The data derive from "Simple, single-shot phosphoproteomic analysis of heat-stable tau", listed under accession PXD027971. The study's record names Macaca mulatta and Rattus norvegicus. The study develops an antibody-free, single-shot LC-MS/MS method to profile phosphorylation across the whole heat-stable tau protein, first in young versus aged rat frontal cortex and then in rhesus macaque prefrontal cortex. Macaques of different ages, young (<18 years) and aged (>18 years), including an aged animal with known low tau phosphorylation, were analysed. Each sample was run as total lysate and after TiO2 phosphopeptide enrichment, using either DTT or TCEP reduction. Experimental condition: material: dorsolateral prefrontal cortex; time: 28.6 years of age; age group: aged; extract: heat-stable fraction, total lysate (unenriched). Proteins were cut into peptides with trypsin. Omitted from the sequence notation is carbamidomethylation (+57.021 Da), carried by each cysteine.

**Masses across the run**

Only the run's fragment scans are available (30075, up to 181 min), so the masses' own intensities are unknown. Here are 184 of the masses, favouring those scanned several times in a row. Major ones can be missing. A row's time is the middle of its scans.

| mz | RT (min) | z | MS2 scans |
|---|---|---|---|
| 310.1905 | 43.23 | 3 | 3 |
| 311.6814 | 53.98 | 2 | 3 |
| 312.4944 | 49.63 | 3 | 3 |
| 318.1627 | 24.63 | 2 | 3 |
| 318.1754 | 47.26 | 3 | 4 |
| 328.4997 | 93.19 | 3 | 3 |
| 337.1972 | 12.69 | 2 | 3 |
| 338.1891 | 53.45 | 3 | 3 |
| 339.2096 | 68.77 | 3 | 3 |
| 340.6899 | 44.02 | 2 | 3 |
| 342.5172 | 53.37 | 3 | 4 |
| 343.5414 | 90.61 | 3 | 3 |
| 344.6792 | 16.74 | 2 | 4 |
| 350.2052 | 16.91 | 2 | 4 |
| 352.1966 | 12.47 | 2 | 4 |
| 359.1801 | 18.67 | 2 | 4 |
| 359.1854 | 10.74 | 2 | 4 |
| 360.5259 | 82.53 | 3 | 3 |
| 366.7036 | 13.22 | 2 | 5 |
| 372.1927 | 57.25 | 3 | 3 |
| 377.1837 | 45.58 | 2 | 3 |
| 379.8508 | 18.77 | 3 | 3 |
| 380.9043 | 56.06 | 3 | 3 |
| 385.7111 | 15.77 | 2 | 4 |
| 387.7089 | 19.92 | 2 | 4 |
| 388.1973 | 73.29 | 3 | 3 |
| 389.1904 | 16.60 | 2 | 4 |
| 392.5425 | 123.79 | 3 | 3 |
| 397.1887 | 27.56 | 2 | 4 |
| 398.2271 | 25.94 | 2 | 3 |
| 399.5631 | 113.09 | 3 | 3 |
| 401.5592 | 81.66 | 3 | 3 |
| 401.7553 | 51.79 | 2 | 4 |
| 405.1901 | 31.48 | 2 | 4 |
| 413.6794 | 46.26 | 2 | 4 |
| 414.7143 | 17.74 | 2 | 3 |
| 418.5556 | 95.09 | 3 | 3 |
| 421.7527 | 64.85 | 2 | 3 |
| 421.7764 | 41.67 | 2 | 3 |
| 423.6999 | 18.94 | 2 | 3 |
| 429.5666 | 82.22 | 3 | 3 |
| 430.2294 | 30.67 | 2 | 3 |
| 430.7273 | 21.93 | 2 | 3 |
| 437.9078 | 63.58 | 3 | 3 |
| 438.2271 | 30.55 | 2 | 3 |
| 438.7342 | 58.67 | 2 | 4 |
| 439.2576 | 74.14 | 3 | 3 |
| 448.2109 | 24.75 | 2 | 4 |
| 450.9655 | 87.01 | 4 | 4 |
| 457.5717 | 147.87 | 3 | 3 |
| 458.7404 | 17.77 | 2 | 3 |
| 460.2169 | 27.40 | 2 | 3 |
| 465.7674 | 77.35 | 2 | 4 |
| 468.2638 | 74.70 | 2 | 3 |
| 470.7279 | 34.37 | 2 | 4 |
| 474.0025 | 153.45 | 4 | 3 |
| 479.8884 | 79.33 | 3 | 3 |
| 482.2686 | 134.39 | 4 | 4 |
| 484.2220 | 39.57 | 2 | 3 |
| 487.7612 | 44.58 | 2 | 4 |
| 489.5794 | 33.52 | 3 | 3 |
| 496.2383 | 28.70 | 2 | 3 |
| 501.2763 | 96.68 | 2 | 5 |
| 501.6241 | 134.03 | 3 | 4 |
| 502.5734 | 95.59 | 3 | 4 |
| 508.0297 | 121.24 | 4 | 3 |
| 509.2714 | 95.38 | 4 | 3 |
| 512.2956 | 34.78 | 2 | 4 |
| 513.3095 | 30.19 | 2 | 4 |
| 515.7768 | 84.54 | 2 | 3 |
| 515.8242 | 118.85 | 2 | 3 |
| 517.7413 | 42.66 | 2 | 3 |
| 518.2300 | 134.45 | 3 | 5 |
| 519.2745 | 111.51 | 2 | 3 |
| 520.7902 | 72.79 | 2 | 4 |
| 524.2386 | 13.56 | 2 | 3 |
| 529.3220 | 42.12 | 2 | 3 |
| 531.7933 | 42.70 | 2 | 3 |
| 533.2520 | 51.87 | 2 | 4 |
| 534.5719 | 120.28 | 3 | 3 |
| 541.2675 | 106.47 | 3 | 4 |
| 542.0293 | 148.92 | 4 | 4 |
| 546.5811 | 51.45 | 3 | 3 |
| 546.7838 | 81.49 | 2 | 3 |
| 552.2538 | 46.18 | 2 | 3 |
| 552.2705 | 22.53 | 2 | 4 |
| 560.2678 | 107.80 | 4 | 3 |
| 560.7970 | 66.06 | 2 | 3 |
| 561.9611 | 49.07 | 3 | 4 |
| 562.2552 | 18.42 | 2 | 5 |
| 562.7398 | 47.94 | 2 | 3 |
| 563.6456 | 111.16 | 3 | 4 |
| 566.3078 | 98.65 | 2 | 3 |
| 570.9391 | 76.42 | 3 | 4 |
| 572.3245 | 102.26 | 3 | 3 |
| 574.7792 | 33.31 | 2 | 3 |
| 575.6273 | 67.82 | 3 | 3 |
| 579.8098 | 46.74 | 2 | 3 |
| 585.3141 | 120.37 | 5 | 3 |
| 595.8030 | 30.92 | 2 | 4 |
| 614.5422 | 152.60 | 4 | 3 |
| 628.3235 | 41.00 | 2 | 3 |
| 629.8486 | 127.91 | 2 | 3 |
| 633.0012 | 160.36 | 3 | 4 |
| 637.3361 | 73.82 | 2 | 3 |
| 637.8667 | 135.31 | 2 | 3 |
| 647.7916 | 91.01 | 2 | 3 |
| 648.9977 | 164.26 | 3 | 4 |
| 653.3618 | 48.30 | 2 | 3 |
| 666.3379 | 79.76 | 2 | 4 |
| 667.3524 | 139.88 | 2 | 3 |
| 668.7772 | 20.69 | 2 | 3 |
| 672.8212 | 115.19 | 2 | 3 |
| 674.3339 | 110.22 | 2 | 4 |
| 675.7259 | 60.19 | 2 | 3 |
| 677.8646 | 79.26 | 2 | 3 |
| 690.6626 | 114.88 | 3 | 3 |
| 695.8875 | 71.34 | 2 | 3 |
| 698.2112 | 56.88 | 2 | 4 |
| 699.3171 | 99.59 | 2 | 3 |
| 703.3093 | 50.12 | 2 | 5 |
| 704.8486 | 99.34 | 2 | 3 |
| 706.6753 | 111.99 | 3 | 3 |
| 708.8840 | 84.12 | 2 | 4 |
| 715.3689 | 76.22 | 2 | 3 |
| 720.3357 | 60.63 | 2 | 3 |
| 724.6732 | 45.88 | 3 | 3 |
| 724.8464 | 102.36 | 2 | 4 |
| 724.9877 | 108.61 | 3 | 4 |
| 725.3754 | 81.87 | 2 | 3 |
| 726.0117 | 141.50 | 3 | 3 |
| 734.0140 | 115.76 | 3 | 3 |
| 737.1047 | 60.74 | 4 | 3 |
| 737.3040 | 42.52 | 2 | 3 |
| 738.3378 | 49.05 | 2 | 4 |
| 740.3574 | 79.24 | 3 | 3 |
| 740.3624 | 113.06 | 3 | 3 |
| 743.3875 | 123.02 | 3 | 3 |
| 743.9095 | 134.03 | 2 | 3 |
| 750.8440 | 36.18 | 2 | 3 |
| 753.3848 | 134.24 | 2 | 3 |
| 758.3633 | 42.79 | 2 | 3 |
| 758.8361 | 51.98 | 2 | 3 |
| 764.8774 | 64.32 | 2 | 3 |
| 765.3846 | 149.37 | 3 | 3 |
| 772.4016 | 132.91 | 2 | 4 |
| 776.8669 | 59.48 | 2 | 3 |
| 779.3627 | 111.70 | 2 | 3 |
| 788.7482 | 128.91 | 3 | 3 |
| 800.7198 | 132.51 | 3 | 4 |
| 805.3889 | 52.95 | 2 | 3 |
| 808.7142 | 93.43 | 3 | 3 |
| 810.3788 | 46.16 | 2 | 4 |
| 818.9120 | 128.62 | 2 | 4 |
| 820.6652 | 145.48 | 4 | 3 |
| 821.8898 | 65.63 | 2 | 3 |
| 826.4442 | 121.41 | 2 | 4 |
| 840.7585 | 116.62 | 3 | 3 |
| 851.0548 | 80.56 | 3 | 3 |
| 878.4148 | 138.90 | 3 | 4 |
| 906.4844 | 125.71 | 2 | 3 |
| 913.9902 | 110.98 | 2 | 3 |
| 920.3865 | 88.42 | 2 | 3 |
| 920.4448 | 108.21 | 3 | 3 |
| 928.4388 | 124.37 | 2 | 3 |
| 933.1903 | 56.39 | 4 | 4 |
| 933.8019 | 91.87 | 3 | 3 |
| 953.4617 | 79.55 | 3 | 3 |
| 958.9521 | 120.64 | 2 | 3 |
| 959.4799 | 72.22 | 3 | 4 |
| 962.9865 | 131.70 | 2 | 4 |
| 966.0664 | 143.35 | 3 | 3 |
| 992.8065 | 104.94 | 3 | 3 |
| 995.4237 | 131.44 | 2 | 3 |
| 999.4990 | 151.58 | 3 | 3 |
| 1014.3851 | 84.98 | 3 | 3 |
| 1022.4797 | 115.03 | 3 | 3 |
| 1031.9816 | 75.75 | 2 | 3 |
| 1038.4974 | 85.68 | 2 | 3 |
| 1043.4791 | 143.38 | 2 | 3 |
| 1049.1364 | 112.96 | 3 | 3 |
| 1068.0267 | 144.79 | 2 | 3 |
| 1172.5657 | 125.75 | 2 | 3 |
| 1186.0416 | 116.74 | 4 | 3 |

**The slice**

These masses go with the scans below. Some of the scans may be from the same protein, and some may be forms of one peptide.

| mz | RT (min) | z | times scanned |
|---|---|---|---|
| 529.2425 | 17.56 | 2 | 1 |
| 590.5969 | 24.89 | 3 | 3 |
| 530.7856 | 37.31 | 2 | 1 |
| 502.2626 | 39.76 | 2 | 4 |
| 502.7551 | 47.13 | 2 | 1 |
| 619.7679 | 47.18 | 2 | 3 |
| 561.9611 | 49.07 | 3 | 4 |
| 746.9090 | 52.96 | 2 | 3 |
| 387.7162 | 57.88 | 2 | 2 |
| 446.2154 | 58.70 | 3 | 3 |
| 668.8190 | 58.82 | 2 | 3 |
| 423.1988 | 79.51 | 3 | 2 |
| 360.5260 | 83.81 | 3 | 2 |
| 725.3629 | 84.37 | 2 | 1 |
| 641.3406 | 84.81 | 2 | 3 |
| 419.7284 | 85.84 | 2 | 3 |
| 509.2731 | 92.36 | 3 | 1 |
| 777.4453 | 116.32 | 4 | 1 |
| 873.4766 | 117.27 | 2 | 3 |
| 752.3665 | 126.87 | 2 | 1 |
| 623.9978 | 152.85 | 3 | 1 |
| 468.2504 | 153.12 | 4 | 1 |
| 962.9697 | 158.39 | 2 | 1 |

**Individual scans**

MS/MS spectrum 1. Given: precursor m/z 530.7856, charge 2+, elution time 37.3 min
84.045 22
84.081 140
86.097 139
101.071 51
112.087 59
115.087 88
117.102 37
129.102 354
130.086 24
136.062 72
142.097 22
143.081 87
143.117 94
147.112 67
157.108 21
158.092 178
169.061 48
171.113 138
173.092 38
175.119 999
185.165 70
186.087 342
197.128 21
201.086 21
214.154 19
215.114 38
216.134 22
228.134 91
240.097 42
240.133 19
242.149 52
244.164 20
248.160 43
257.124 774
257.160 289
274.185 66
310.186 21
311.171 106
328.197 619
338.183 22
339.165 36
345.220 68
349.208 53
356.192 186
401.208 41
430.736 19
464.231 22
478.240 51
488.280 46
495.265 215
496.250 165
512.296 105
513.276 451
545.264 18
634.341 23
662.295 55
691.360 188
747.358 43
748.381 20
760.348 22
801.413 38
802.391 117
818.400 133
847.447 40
Suggested sequence: AAVQGGLDTTK
Certainty: 0.99
Source protein: Perilipin 4 (PLIN4, F7FM35)
Peak identities: {"immonium Q-NH3": 84.045, "immonium K-NH3": 84.081, "immonium L/I": 86.097, "immonium Q": 101.071, "a2": 115.087, "y1-H2O": 129.102, "y1-NH3": 130.086, "b2": 143.081, "y1": 147.112, "a3": 214.154, "b3": 242.149, "y2": 248.160, "y3": 349.208, "y8-H2O^2+": 401.208, "y4": 464.231, "y10^2+": 495.265, "y6": 634.341, "y7": 691.360, "y8-H2O": 801.413, "y8-NH3": 802.391}

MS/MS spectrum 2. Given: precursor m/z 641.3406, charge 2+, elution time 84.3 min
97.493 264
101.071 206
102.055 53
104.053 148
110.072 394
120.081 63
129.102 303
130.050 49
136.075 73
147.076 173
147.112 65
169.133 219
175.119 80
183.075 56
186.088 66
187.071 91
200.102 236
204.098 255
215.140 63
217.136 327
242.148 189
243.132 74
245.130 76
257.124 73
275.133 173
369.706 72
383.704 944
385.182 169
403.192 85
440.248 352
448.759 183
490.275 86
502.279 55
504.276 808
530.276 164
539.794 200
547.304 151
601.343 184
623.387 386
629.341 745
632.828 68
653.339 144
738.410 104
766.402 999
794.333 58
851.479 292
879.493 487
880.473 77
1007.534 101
Suggested sequence: no peptide assigned

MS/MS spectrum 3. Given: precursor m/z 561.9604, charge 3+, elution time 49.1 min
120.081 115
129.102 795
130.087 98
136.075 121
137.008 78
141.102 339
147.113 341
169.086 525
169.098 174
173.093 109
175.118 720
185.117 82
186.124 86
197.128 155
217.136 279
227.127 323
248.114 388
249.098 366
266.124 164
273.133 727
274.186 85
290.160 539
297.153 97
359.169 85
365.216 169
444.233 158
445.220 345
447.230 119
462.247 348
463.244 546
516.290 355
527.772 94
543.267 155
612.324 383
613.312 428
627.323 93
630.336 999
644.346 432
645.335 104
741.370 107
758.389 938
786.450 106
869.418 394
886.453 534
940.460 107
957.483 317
Suggested sequence: QHPVPAPAQNQNQVR
Certainty: 0.99
Source protein: Zyxin (ZYX, H9ZDD0)
Peak identities: {"PA-CO internal": 141.102, "PA internal": 169.098, "y1": 175.118, "PV internal": 197.128, "b2-H2O": 248.114, "b2-NH3": 249.098, "b2": 266.124, "y2": 274.186, "PAQ internal": 297.153, "PVPA internal": 365.216, "b4-H2O": 444.233, "b4-NH3": 445.220, "b4": 462.247, "y4": 516.290, "y9^2+": 527.772, "b6-H2O": 612.324, "b6-NH3": 613.312, "y5-NH3": 627.323, "b6": 630.336, "y5": 644.346, "y6": 758.389, "y7-NH3": 869.418, "y7": 886.453, "y8-NH3": 940.460, "y8": 957.483}

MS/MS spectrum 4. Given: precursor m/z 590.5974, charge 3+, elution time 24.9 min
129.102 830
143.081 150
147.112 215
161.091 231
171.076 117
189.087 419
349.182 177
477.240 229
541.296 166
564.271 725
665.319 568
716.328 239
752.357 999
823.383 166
Suggested sequence: STPKEDDSSASTSQSSR
Certainty: 0.90
Source protein: Eukaryotic translation initiation factor 4B (EIF4B, I0FPS4)
Peak identities: {"a2": 161.091, "b2-H2O": 171.076, "b2": 189.087, "y3": 349.182, "y4": 477.240, "y5": 564.271, "y6": 665.319, "y7": 752.357, "y8": 823.383}

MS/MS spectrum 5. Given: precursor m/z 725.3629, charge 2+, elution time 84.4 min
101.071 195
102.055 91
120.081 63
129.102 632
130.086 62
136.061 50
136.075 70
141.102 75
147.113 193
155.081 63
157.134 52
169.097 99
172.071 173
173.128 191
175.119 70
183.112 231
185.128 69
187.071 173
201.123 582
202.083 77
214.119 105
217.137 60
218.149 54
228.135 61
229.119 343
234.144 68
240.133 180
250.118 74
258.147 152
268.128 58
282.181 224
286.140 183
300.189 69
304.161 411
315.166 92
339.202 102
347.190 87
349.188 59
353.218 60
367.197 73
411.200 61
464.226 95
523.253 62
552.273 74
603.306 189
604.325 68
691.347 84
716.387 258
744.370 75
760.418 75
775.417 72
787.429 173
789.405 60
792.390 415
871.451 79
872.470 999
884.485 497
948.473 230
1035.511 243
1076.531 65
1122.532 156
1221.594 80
Suggested sequence: EVVSSGVTGAVDMAK
Certainty: 0.99
Source protein: Perilipin 4 (PLIN4, F7FM35)
Peak identities: {"a1": 102.055, "y1-H2O": 129.102, "y1-NH3": 130.086, "y1": 147.113, "a2": 201.123, "y2": 218.149, "GAV internal": 228.135, "b2": 229.119, "GVT-H2O internal": 240.133, "GVT internal": 258.147, "AVD internal": 286.140, "a3": 300.189, "GVTG internal": 315.166, "y3": 349.188, "y4": 464.226, "y7": 691.347, "y8": 792.390, "y10": 948.473, "y11": 1035.511, "y12": 1122.532, "y13": 1221.594}

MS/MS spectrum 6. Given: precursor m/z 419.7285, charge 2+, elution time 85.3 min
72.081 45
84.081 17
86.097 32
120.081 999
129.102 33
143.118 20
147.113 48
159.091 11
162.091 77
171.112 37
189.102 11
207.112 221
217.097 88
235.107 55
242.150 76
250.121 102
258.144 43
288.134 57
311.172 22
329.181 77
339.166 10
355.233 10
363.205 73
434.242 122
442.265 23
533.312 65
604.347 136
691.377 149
Suggested sequence: no confident match

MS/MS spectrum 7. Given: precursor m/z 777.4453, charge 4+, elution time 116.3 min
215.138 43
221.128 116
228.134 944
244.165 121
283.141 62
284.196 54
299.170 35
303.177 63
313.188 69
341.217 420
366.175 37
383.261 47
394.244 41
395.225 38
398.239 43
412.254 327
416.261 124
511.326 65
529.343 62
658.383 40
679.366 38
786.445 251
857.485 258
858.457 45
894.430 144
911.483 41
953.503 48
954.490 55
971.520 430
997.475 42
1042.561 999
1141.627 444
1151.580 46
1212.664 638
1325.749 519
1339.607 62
Suggested sequence: INLAVANTGILVFQGFTKINAFNWAKVR with an M+1 precursor
Certainty: 0.55
Source protein: FERM, ARHGEF and pleckstrin domain-containing protein 1 (FARP1, G7NJI7), if the peptide is right
Peak identities: {"b2": 228.134, "LAV internal": 284.196, "NLA internal": 299.170, "b3": 341.217, "b4-H2O": 394.244, "b4-NH3": 395.225, "NLAV internal": 398.239, "b4": 412.254, "b5": 511.326, "b7-NH3": 679.366}

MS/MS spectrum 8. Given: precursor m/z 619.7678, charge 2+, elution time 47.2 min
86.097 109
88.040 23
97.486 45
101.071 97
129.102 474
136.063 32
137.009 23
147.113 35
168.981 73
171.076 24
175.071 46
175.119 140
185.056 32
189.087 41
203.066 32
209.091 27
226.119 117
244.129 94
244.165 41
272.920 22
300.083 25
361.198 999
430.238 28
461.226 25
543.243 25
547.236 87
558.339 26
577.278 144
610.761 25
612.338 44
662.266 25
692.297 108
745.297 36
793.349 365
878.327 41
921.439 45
Suggested sequence: DSDKTDTDWR
Certainty: 0.99
Source protein: Eukaryotic translation initiation factor 4B (EIF4B, I0FPS4)
Peak identities: {"a1": 88.040, "a2": 175.071, "y1": 175.119, "b2-H2O": 185.056, "b2": 203.066, "DK internal": 244.129, "b3-H2O": 300.083, "y2": 361.198, "y7^2+": 461.226, "b5": 547.236, "y4": 577.278, "prec-H2O^2+": 610.761, "b6": 662.266, "y5": 692.297, "b7-H2O": 745.297, "y6": 793.349, "b8": 878.327, "y7": 921.439}

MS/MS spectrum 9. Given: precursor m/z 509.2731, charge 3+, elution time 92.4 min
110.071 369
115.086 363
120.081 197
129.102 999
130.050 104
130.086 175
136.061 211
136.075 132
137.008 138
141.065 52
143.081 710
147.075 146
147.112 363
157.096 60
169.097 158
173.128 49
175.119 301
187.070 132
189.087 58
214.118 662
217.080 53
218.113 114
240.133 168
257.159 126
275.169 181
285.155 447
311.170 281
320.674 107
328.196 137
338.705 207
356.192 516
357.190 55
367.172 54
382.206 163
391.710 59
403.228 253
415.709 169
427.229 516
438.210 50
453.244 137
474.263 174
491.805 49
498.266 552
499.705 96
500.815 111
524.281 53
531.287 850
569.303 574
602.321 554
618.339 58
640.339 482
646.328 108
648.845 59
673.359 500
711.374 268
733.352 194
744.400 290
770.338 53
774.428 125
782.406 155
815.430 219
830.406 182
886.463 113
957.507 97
Suggested sequence: AAAAAAAAAAAAAAGAGAGAK
Certainty: 0.99
Source protein: Solute carrier family 12 member 2 (SLC12A2, H9FYQ0)
Peak identities: {"a2": 115.086, "y1-H2O": 129.102, "y1-NH3": 130.086, "b2": 143.081, "y1": 147.112, "b3": 214.118, "y3-H2O": 257.159, "y3": 275.169, "b4": 285.155, "y4-H2O": 328.196, "b5": 356.192, "y5": 403.228, "b6": 427.229, "y6": 474.263, "b7": 498.266, "y7": 531.287, "b8": 569.303, "y8": 602.321, "b9": 640.339, "y9": 673.359, "b10": 711.374, "y10": 744.400, "b11": 782.406, "y11": 815.430, "y12": 886.463, "y13": 957.507}

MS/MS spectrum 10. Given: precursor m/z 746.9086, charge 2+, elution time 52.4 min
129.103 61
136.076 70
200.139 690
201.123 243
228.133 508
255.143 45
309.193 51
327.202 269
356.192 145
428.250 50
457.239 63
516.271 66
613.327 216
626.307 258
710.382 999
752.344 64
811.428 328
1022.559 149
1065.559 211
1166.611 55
Suggested sequence: NIVTPR(+0.98)TPPPSQGK
Certainty: 0.85
Source protein: Myelin basic protein (EGK_09789, A0A8J8YSG1)
Peak identities: {"y1-H2O": 129.103, "a2": 200.139, "VT internal": 201.123, "b2": 228.133, "PR(+0.98) internal": 255.143, "b3-H2O": 309.193, "b3": 327.202, "TPR(+0.98) internal": 356.192, "b4": 428.250, "TPR(+0.98)T internal": 457.239, "y5": 516.271, "y6": 613.327, "y7": 710.382, "y8": 811.428, "y10": 1065.559, "y11": 1166.611}

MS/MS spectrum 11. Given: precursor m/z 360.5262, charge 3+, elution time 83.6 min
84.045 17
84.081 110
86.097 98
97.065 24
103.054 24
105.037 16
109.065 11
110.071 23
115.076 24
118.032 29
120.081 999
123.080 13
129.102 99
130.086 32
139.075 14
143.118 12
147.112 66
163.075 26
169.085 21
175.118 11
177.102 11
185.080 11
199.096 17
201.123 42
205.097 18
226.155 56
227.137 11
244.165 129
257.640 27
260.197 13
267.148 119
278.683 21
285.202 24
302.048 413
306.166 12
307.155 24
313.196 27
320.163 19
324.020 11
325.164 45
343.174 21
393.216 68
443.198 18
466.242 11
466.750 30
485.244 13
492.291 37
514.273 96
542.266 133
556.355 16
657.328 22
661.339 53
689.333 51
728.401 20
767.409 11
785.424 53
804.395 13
Suggested sequence: FFGGDRGVPK
Certainty: 0.99
Source protein: Myelin basic protein (EGK_09789, A0A8J8YSG1)
Peak identities: {"immonium K-NH3": 84.081, "immonium F": 120.081, "y1-H2O": 129.102, "y1-NH3": 130.086, "y1": 147.112, "FG-CO internal": 177.102, "FG internal": 205.097, "y2-H2O": 226.155, "y2-NH3": 227.137, "y2": 244.165, "a2": 267.148, "y5^2+": 278.683, "RGV internal": 313.196, "y8^2+": 393.216, "y9^2+": 466.750, "y5": 556.355, "y7": 728.401, "y8-H2O": 767.409, "y8": 785.424}

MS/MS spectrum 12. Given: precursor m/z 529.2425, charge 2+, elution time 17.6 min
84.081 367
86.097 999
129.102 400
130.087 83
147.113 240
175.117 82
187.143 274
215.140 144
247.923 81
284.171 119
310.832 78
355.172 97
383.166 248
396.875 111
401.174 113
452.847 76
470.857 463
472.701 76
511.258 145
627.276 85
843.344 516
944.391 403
Suggested sequence: LTEADDEHK
Certainty: 0.80
Source protein: Small ribosomal subunit protein eS6 (St7l, A0A0G2K7G8, Rattus norvegicus), if the peptide is right
Peak identities: {"immonium K-NH3": 84.081, "immonium L/I": 86.097, "y1-H2O": 129.102, "y1-NH3": 130.087, "y1": 147.113, "a2": 187.143, "b2": 215.140, "y2": 284.171, "y8^2+": 472.701, "y7": 843.344, "y8": 944.391}

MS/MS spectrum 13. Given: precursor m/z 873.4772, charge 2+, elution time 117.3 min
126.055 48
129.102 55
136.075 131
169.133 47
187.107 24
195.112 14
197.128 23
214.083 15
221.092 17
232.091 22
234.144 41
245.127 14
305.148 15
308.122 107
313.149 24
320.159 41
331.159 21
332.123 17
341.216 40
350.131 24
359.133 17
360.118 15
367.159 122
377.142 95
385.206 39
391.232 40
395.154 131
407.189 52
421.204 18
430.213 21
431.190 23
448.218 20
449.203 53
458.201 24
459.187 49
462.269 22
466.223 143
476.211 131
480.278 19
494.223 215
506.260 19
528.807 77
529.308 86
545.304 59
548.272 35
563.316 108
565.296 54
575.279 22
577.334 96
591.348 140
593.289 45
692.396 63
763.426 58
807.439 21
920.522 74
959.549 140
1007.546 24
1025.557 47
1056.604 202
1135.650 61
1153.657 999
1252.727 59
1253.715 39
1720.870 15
Suggested sequence: VSSGYVPPPVATPFISK
Certainty: 0.99
Source protein: Zyxin (ZYX, H9ZDD0)
Peak identities: {"y1-H2O": 129.102, "immonium Y": 136.075, "VP-CO internal": 169.133, "b2": 187.107, "PP internal": 195.112, "VP internal": 197.128, "SSG-H2O internal": 214.083, "GY internal": 221.092, "SSG internal": 232.091, "y2": 234.144, "PF internal": 245.127, "SGY internal": 308.122, "b4-H2O": 313.149, "GYV internal": 320.159, "b4": 331.159, "VPPP internal": 391.232, "SSGY internal": 395.154, "SGYV internal": 407.189, "PPPVA internal": 462.269, "b5-H2O": 476.211, "y9^2+": 480.278, "b5": 494.223, "y10^2+": 528.807, "y10^2+ isotope": 529.308, "PPPVAT internal": 563.316, "a6": 565.296, "b6-H2O": 575.279, "y11^2+": 577.334, "y5": 591.348, "b6": 593.289, "y6": 692.396, "y7": 763.426, "y9": 959.549, "y10": 1056.604, "y11-H2O": 1135.650, "y11": 1153.657, "y12": 1252.727}

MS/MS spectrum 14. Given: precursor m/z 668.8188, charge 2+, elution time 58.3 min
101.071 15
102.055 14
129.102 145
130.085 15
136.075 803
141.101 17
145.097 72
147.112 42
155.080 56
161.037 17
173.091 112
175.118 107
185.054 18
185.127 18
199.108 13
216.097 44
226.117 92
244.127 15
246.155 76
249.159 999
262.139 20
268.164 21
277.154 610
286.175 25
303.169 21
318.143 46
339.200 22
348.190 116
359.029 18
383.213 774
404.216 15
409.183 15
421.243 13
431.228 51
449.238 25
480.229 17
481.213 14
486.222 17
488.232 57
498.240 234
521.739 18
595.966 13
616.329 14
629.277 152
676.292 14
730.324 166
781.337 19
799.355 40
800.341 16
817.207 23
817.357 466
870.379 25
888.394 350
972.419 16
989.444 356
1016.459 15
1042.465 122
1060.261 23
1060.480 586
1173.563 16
Suggested sequence: YLATASTMDHAR
Certainty: 0.99
Source protein: Myelin basic protein (EGK_09789, A0A8J8YSG1)
Peak identities: {"immonium Y": 136.075, "AT-CO internal": 145.097, "AT-H2O internal": 155.080, "AT internal": 173.091, "y1": 175.118, "LA internal": 185.127, "ATA-H2O internal": 226.117, "ATA internal": 244.127, "y2": 246.155, "a2": 249.159, "LAT-H2O internal": 268.164, "b2": 277.154, "LAT internal": 286.175, "b3": 348.190, "y3": 383.213, "y7^2+": 409.183, "a4": 421.243, "b4-H2O": 431.228, "b4": 449.238, "y4-H2O": 480.229, "y4-NH3": 481.213, "y9-H2O^2+": 486.222, "y4": 498.240, "y10-H2O^2+": 521.739, "y5": 629.277, "y6": 730.324, "y7-H2O": 799.355, "y7": 817.357, "y8-H2O": 870.379, "y8": 888.394, "y9-NH3": 972.419, "y9": 989.444, "y10-H2O": 1042.465, "y10": 1060.480, "y11": 1173.563}

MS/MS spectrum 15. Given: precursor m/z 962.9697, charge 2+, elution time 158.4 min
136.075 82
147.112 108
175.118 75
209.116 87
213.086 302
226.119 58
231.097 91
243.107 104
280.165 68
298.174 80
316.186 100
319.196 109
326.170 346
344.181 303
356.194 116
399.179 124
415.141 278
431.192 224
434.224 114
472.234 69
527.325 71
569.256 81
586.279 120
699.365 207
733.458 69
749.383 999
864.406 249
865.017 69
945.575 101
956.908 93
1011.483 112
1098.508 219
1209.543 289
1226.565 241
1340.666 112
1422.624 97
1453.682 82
Suggested sequence: (+42.01)-STIQNLQSFDPFADATK
Certainty: 0.99
Source protein: a variant or close relative of SUI1 domain-containing protein (F7D2W5)
Peak identities: {"y1": 147.112, "b2-H2O": 213.086, "b2": 231.097, "QN internal": 243.107, "a3": 316.186, "y3": 319.196, "b3-H2O": 326.170, "b3": 344.181, "IQN internal": 356.194, "DPFA internal": 431.192, "y4": 434.224, "b4": 472.234, "b5-NH3": 569.256, "b5": 586.279, "b6": 699.365, "y7": 749.383, "y8": 864.406, "y9": 1011.483, "y10": 1098.508, "y11-NH3": 1209.543, "y11": 1226.565, "y13": 1453.682}

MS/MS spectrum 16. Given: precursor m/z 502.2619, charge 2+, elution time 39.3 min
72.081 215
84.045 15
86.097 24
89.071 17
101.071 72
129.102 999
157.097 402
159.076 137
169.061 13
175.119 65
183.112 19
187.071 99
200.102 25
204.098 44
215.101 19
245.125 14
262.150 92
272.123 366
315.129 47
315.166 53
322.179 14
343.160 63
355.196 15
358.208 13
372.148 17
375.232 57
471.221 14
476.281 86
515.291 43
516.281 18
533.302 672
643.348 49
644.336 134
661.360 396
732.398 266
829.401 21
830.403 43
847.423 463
Suggested sequence: GVDAQGTLSR
Certainty: 0.99
Source protein: Myelin basic protein (EGK_09789, A0A8J8YSG1)
Peak identities: {"immonium V": 72.081, "immonium Q-NH3": 84.045, "immonium L/I": 86.097, "immonium Q": 101.071, "a2": 129.102, "b2": 157.097, "GT internal": 159.076, "y1": 175.119, "DA internal": 187.071, "AQ internal": 200.102, "VD internal": 215.101, "y2-NH3": 245.125, "y2": 262.150, "b3": 272.123, "DAQ internal": 315.129, "a4": 315.166, "y6-H2O^2+": 322.179, "b4": 343.160, "y3-NH3": 358.208, "DAQG internal": 372.148, "y3": 375.232, "b5": 471.221, "y4": 476.281, "y5-H2O": 515.291, "y5-NH3": 516.281, "y5": 533.302, "y6-H2O": 643.348, "y6-NH3": 644.336, "y6": 661.360, "y7": 732.398, "b9": 829.401, "y8-NH3": 830.403, "y8": 847.423}

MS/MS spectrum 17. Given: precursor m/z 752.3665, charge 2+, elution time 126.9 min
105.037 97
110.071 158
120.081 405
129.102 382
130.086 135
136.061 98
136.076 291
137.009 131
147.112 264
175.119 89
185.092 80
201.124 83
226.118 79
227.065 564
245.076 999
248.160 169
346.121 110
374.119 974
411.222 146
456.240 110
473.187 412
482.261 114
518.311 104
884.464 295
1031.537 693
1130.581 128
Suggested sequence: (+42.01)-SDEVFSTTLAYTK
Certainty: 0.99
Source protein: Microtubule associated protein 9 (MAP9, F7CC40)
Peak identities: {"immonium F": 120.081, "y1-H2O": 129.102, "y1-NH3": 130.086, "immonium Y": 136.076, "y1": 147.112, "b2-H2O": 227.065, "b2": 245.076, "y2": 248.160, "a3": 346.121, "b3": 374.119, "y3": 411.222, "b4": 473.187, "y4": 482.261, "y8": 884.464, "y9": 1031.537}

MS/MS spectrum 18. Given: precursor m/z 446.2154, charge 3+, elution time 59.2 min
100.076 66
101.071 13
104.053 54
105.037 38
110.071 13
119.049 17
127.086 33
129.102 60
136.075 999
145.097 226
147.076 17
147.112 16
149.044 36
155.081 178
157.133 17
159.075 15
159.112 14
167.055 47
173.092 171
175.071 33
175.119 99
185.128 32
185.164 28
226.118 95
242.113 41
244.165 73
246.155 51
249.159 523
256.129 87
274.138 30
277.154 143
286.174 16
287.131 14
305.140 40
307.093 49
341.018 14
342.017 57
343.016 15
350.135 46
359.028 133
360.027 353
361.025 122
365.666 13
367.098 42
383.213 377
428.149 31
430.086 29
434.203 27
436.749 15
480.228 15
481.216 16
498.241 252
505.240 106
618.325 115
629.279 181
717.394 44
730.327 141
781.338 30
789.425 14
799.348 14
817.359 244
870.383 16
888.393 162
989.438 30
Same neutral mass as scan 14, in a different charge state. The peaks in common include scan 14's y2, y3, y4, y5, y6, y7, y8 and y9.
Suggested sequence: YLATASTMDHAR
Certainty: 0.99
Source protein: Myelin basic protein (EGK_09789, A0A8J8YSG1)
Peak identities: {"immonium M": 104.053, "immonium H": 110.071, "immonium Y": 136.075, "AT-CO internal": 145.097, "AT-H2O internal": 155.081, "LA-CO internal": 157.133, "AS internal": 159.075, "AT internal": 173.092, "y1": 175.119, "LA internal": 185.128, "y2": 246.155, "a2": 249.159, "b2": 277.154, "LAT internal": 286.174, "y6^2+": 365.666, "y3": 383.213, "y4-H2O": 480.228, "y4-NH3": 481.216, "y4": 498.241, "y5": 629.279, "y6": 730.327, "y7-H2O": 799.348, "y7": 817.359, "y8-H2O": 870.383, "y8": 888.393, "y9": 989.438}

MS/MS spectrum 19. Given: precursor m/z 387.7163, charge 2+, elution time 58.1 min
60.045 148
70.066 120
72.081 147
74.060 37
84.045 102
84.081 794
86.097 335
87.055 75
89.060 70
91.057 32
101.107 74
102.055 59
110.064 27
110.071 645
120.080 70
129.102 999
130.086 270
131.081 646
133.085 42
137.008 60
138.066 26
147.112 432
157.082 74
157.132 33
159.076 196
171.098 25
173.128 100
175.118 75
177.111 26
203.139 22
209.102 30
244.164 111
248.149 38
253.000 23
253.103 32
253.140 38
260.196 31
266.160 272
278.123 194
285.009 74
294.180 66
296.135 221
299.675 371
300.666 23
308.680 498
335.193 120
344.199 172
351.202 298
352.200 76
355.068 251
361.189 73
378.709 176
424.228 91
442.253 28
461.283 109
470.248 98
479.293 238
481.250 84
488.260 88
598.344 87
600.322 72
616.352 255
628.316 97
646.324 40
Suggested sequence: SAHKGFK
Certainty: 0.99
Source protein: Myelin basic protein (EGK_09789, A0A8J8YSG1)
Peak identities: {"a1": 60.045, "immonium K-NH3": 84.081, "immonium K": 101.107, "immonium H": 110.071, "immonium F": 120.080, "y1-H2O": 129.102, "y1-NH3": 130.086, "a2": 131.081, "y1": 147.112, "b2": 159.076, "AH internal": 209.102, "HK internal": 266.160, "b3-H2O": 278.123, "y2": 294.180, "b3": 296.135, "y5^2+": 308.680, "y6^2+": 344.199, "y3": 351.202, "prec-H2O^2+": 378.709, "b4": 424.228, "y4-H2O": 461.283, "HKGF internal": 470.248, "y4": 479.293, "b5": 481.250, "a6": 600.322, "y5": 616.352, "b6": 628.316}

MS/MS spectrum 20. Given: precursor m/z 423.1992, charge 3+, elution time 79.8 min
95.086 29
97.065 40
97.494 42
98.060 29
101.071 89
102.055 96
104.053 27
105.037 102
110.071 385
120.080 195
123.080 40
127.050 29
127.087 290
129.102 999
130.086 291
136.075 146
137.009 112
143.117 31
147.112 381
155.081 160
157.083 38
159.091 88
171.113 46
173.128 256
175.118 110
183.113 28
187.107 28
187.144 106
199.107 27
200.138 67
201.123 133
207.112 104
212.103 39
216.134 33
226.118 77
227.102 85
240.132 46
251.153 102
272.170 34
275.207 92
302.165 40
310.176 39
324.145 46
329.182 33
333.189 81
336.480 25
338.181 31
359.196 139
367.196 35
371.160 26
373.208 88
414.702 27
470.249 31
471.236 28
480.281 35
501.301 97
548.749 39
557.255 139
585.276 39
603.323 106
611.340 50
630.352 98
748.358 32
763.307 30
Suggested sequence: GPGDGGNKDHWK
Certainty: 0.99
Source protein: Eukaryotic translation initiation factor 4B (EIF4B, I0FPS4)
Peak identities: {"immonium H": 110.071, "a2": 127.087, "y1-H2O": 129.102, "y1-NH3": 130.086, "y1": 147.112, "b2": 155.081, "immonium W": 159.091, "b3": 212.103, "y2": 333.189, "y3": 470.249, "y8^2+": 471.236, "y10^2+": 557.255, "y4": 585.276}

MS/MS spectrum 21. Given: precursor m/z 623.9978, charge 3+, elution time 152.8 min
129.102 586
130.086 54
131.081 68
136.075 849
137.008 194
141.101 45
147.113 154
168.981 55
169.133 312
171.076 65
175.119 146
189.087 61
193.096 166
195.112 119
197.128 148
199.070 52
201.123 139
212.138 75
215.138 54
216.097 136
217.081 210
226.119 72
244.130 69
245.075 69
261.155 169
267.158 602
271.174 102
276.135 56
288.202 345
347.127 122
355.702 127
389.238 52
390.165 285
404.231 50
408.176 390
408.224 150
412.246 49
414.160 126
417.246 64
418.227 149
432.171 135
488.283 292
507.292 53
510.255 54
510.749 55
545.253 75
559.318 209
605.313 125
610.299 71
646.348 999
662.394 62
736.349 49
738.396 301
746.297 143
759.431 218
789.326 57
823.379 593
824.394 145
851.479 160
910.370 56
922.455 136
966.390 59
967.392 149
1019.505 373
Suggested sequence: LKDHMLIPVSMSELEK
Certainty: 0.99
Source protein: Uncharacterized protein (EGK_00924, G7MHT6)
Peak identities: {"y1-H2O": 129.102, "y1-NH3": 130.086, "y1": 147.113, "y3": 389.238, "y9^2+": 510.255, "y5": 605.313, "y6": 736.349, "b6": 738.396, "y7": 823.379, "b7": 851.479, "y8": 922.455, "y9": 1019.505}

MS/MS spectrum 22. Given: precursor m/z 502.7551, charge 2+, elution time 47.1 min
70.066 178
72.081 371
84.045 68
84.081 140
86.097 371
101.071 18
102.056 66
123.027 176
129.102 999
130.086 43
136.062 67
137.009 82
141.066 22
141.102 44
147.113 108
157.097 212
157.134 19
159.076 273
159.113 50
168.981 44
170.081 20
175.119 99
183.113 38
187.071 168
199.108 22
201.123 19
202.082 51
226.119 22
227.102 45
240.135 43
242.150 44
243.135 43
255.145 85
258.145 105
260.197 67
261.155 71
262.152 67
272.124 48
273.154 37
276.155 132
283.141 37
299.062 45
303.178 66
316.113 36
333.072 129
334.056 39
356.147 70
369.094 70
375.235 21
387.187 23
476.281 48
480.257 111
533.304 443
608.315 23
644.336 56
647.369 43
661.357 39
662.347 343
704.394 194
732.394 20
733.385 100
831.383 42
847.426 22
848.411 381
Against scan 16, the neutral mass is about 0.99 Da heavier. Recurring here: that scan's b2, b3, y1, y2, y3, y4 and y5. Shifted by that mass: scan 16's y6 to 662.347, y7 to 733.385, y8 to 848.411.
Suggested sequence: GVDAQ(+0.98)GTLSR
Certainty: 0.99
Source protein: Myelin basic protein (EGK_09789, A0A8J8YSG1)
Peak identities: {"immonium V": 72.081, "immonium L/I": 86.097, "a2": 129.102, "GT-H2O internal": 141.066, "b2": 157.097, "GT internal": 159.076, "y1": 175.119, "LS-H2O internal": 183.113, "DA internal": 187.071, "LS internal": 201.123, "y2": 262.152, "b3": 272.124, "DAQ(+0.98) internal": 316.113, "y3": 375.235, "y4": 476.281, "y5": 533.304, "y6-H2O": 644.336, "y6": 662.347, "y7": 733.385, "y8-NH3": 831.383, "y8": 848.411}

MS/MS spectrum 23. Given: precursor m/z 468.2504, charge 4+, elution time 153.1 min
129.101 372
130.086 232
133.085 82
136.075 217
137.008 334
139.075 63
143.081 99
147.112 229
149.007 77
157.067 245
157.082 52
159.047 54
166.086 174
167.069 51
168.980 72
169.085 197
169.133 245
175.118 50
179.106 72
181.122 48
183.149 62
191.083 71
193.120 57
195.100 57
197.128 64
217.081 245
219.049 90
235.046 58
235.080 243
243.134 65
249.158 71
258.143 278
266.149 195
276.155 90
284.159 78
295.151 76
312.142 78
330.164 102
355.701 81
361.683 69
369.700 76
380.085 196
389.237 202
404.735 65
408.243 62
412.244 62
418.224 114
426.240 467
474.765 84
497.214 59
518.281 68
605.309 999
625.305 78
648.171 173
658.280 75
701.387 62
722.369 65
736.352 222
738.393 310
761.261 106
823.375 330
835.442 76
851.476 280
The same neutral mass as scan 21, in a different charge state and at about the same time. Recurring here: that scan's b6, b7, y1, y3, y5, y6 and y7.
Suggested sequence: LKDHMLIPVSMSELEK
Certainty: 0.99
Source protein: Uncharacterized protein (EGK_00924, G7MHT6)
Peak identities: {"y1-H2O": 129.101, "y1-NH3": 130.086, "y1": 147.112, "PV-CO internal": 169.133, "b3^2+": 179.106, "PV internal": 197.128, "SE internal": 217.081, "EL internal": 243.134, "y2-H2O": 258.143, "PVS-H2O internal": 266.149, "y2": 276.155, "PVS internal": 284.159, "SEL internal": 330.164, "b6^2+": 369.700, "y3": 389.237, "b7^2+": 426.240, "b8^2+": 474.765, "DHML internal": 497.214, "y4": 518.281, "y5": 605.309, "b5": 625.305, "y6": 736.352, "b6": 738.393, "y7": 823.375, "b7": 851.476}

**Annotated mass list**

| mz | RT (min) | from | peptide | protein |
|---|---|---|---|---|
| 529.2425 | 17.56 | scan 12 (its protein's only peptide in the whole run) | LTEADDEHK (uncertain) | St7l, if the peptide is right (rests on one peptide) |
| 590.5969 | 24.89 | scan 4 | STPKEDDSSASTSQSSR | EIF4B |
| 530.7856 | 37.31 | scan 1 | AAVQGGLDTTK | PLIN4 |
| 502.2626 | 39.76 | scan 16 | GVDAQGTLSR | Myelin basic protein (A0A8J8YSG1) |
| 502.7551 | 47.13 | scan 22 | GVDAQ(+0.98)GTLSR | Myelin basic protein (A0A8J8YSG1) |
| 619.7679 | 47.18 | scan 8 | DSDKTDTDWR | EIF4B |
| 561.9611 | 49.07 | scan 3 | QHPVPAPAQNQNQVR | ZYX |
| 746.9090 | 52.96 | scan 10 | NIVTPR(+0.98)TPPPSQGK | Myelin basic protein (A0A8J8YSG1) |
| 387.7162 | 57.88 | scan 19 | SAHKGFK | Myelin basic protein (A0A8J8YSG1) |
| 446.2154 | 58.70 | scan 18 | YLATASTMDHAR | Myelin basic protein (A0A8J8YSG1) |
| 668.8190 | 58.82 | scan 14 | YLATASTMDHAR | Myelin basic protein (A0A8J8YSG1) |
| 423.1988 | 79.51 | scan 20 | GPGDGGNKDHWK | EIF4B |
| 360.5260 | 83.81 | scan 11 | FFGGDRGVPK | Myelin basic protein (A0A8J8YSG1) |
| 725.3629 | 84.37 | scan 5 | EVVSSGVTGAVDMAK | PLIN4 |
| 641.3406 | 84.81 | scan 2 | no label | - |
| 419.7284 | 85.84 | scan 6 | no label | - |
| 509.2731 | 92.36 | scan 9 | AAAAAAAAAAAAAAGAGAGAK | SLC12A2 |
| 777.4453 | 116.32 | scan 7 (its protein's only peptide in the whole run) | INLAVANTGILVFQGFTKINAFNWAKVR with an M+1 precursor (uncertain) | FARP1, if the peptide is right (rests on one peptide) |
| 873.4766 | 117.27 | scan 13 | VSSGYVPPPVATPFISK | ZYX |
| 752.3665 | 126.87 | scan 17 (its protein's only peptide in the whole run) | (+42.01)-SDEVFSTTLAYTK | MAP9 (rests on one peptide) |
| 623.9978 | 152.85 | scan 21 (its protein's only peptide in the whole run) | LKDHMLIPVSMSELEK | Uncharacterized protein (G7MHT6) (rests on one peptide) |
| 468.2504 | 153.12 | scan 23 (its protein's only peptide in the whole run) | LKDHMLIPVSMSELEK | Uncharacterized protein (G7MHT6) (rests on one peptide) |
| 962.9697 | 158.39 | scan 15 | (+42.01)-STIQNLQSFDPFADATK | a variant or close relative of SUI1 domain-containing protein (F7D2W5) |

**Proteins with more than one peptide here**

- Scans 1 and 5: 2 peptides of Perilipin 4 (PLIN4, F7FM35). These scans cover residues 138-152 and 532-542 of its 1349 residues.
- Scans 3 and 13: 2 peptides of Zyxin (ZYX, H9ZDD0). These scans cover residues 168-184 and 329-343 of its 572 residues.
- Scans 4, 8 and 20: 3 peptides of Eukaryotic translation initiation factor 4B (EIF4B, I0FPS4). These scans cover residues 191-200, 336-352 and 547-558 of its 612 residues.
- Scans 10, 11, 14, 16, 18, 19 and 22: 5 peptides of Myelin basic protein (EGK_09789, A0A8J8YSG1). These scans cover residues 148-159, 178-187, 226-239 and 270-286 of its 304 residues.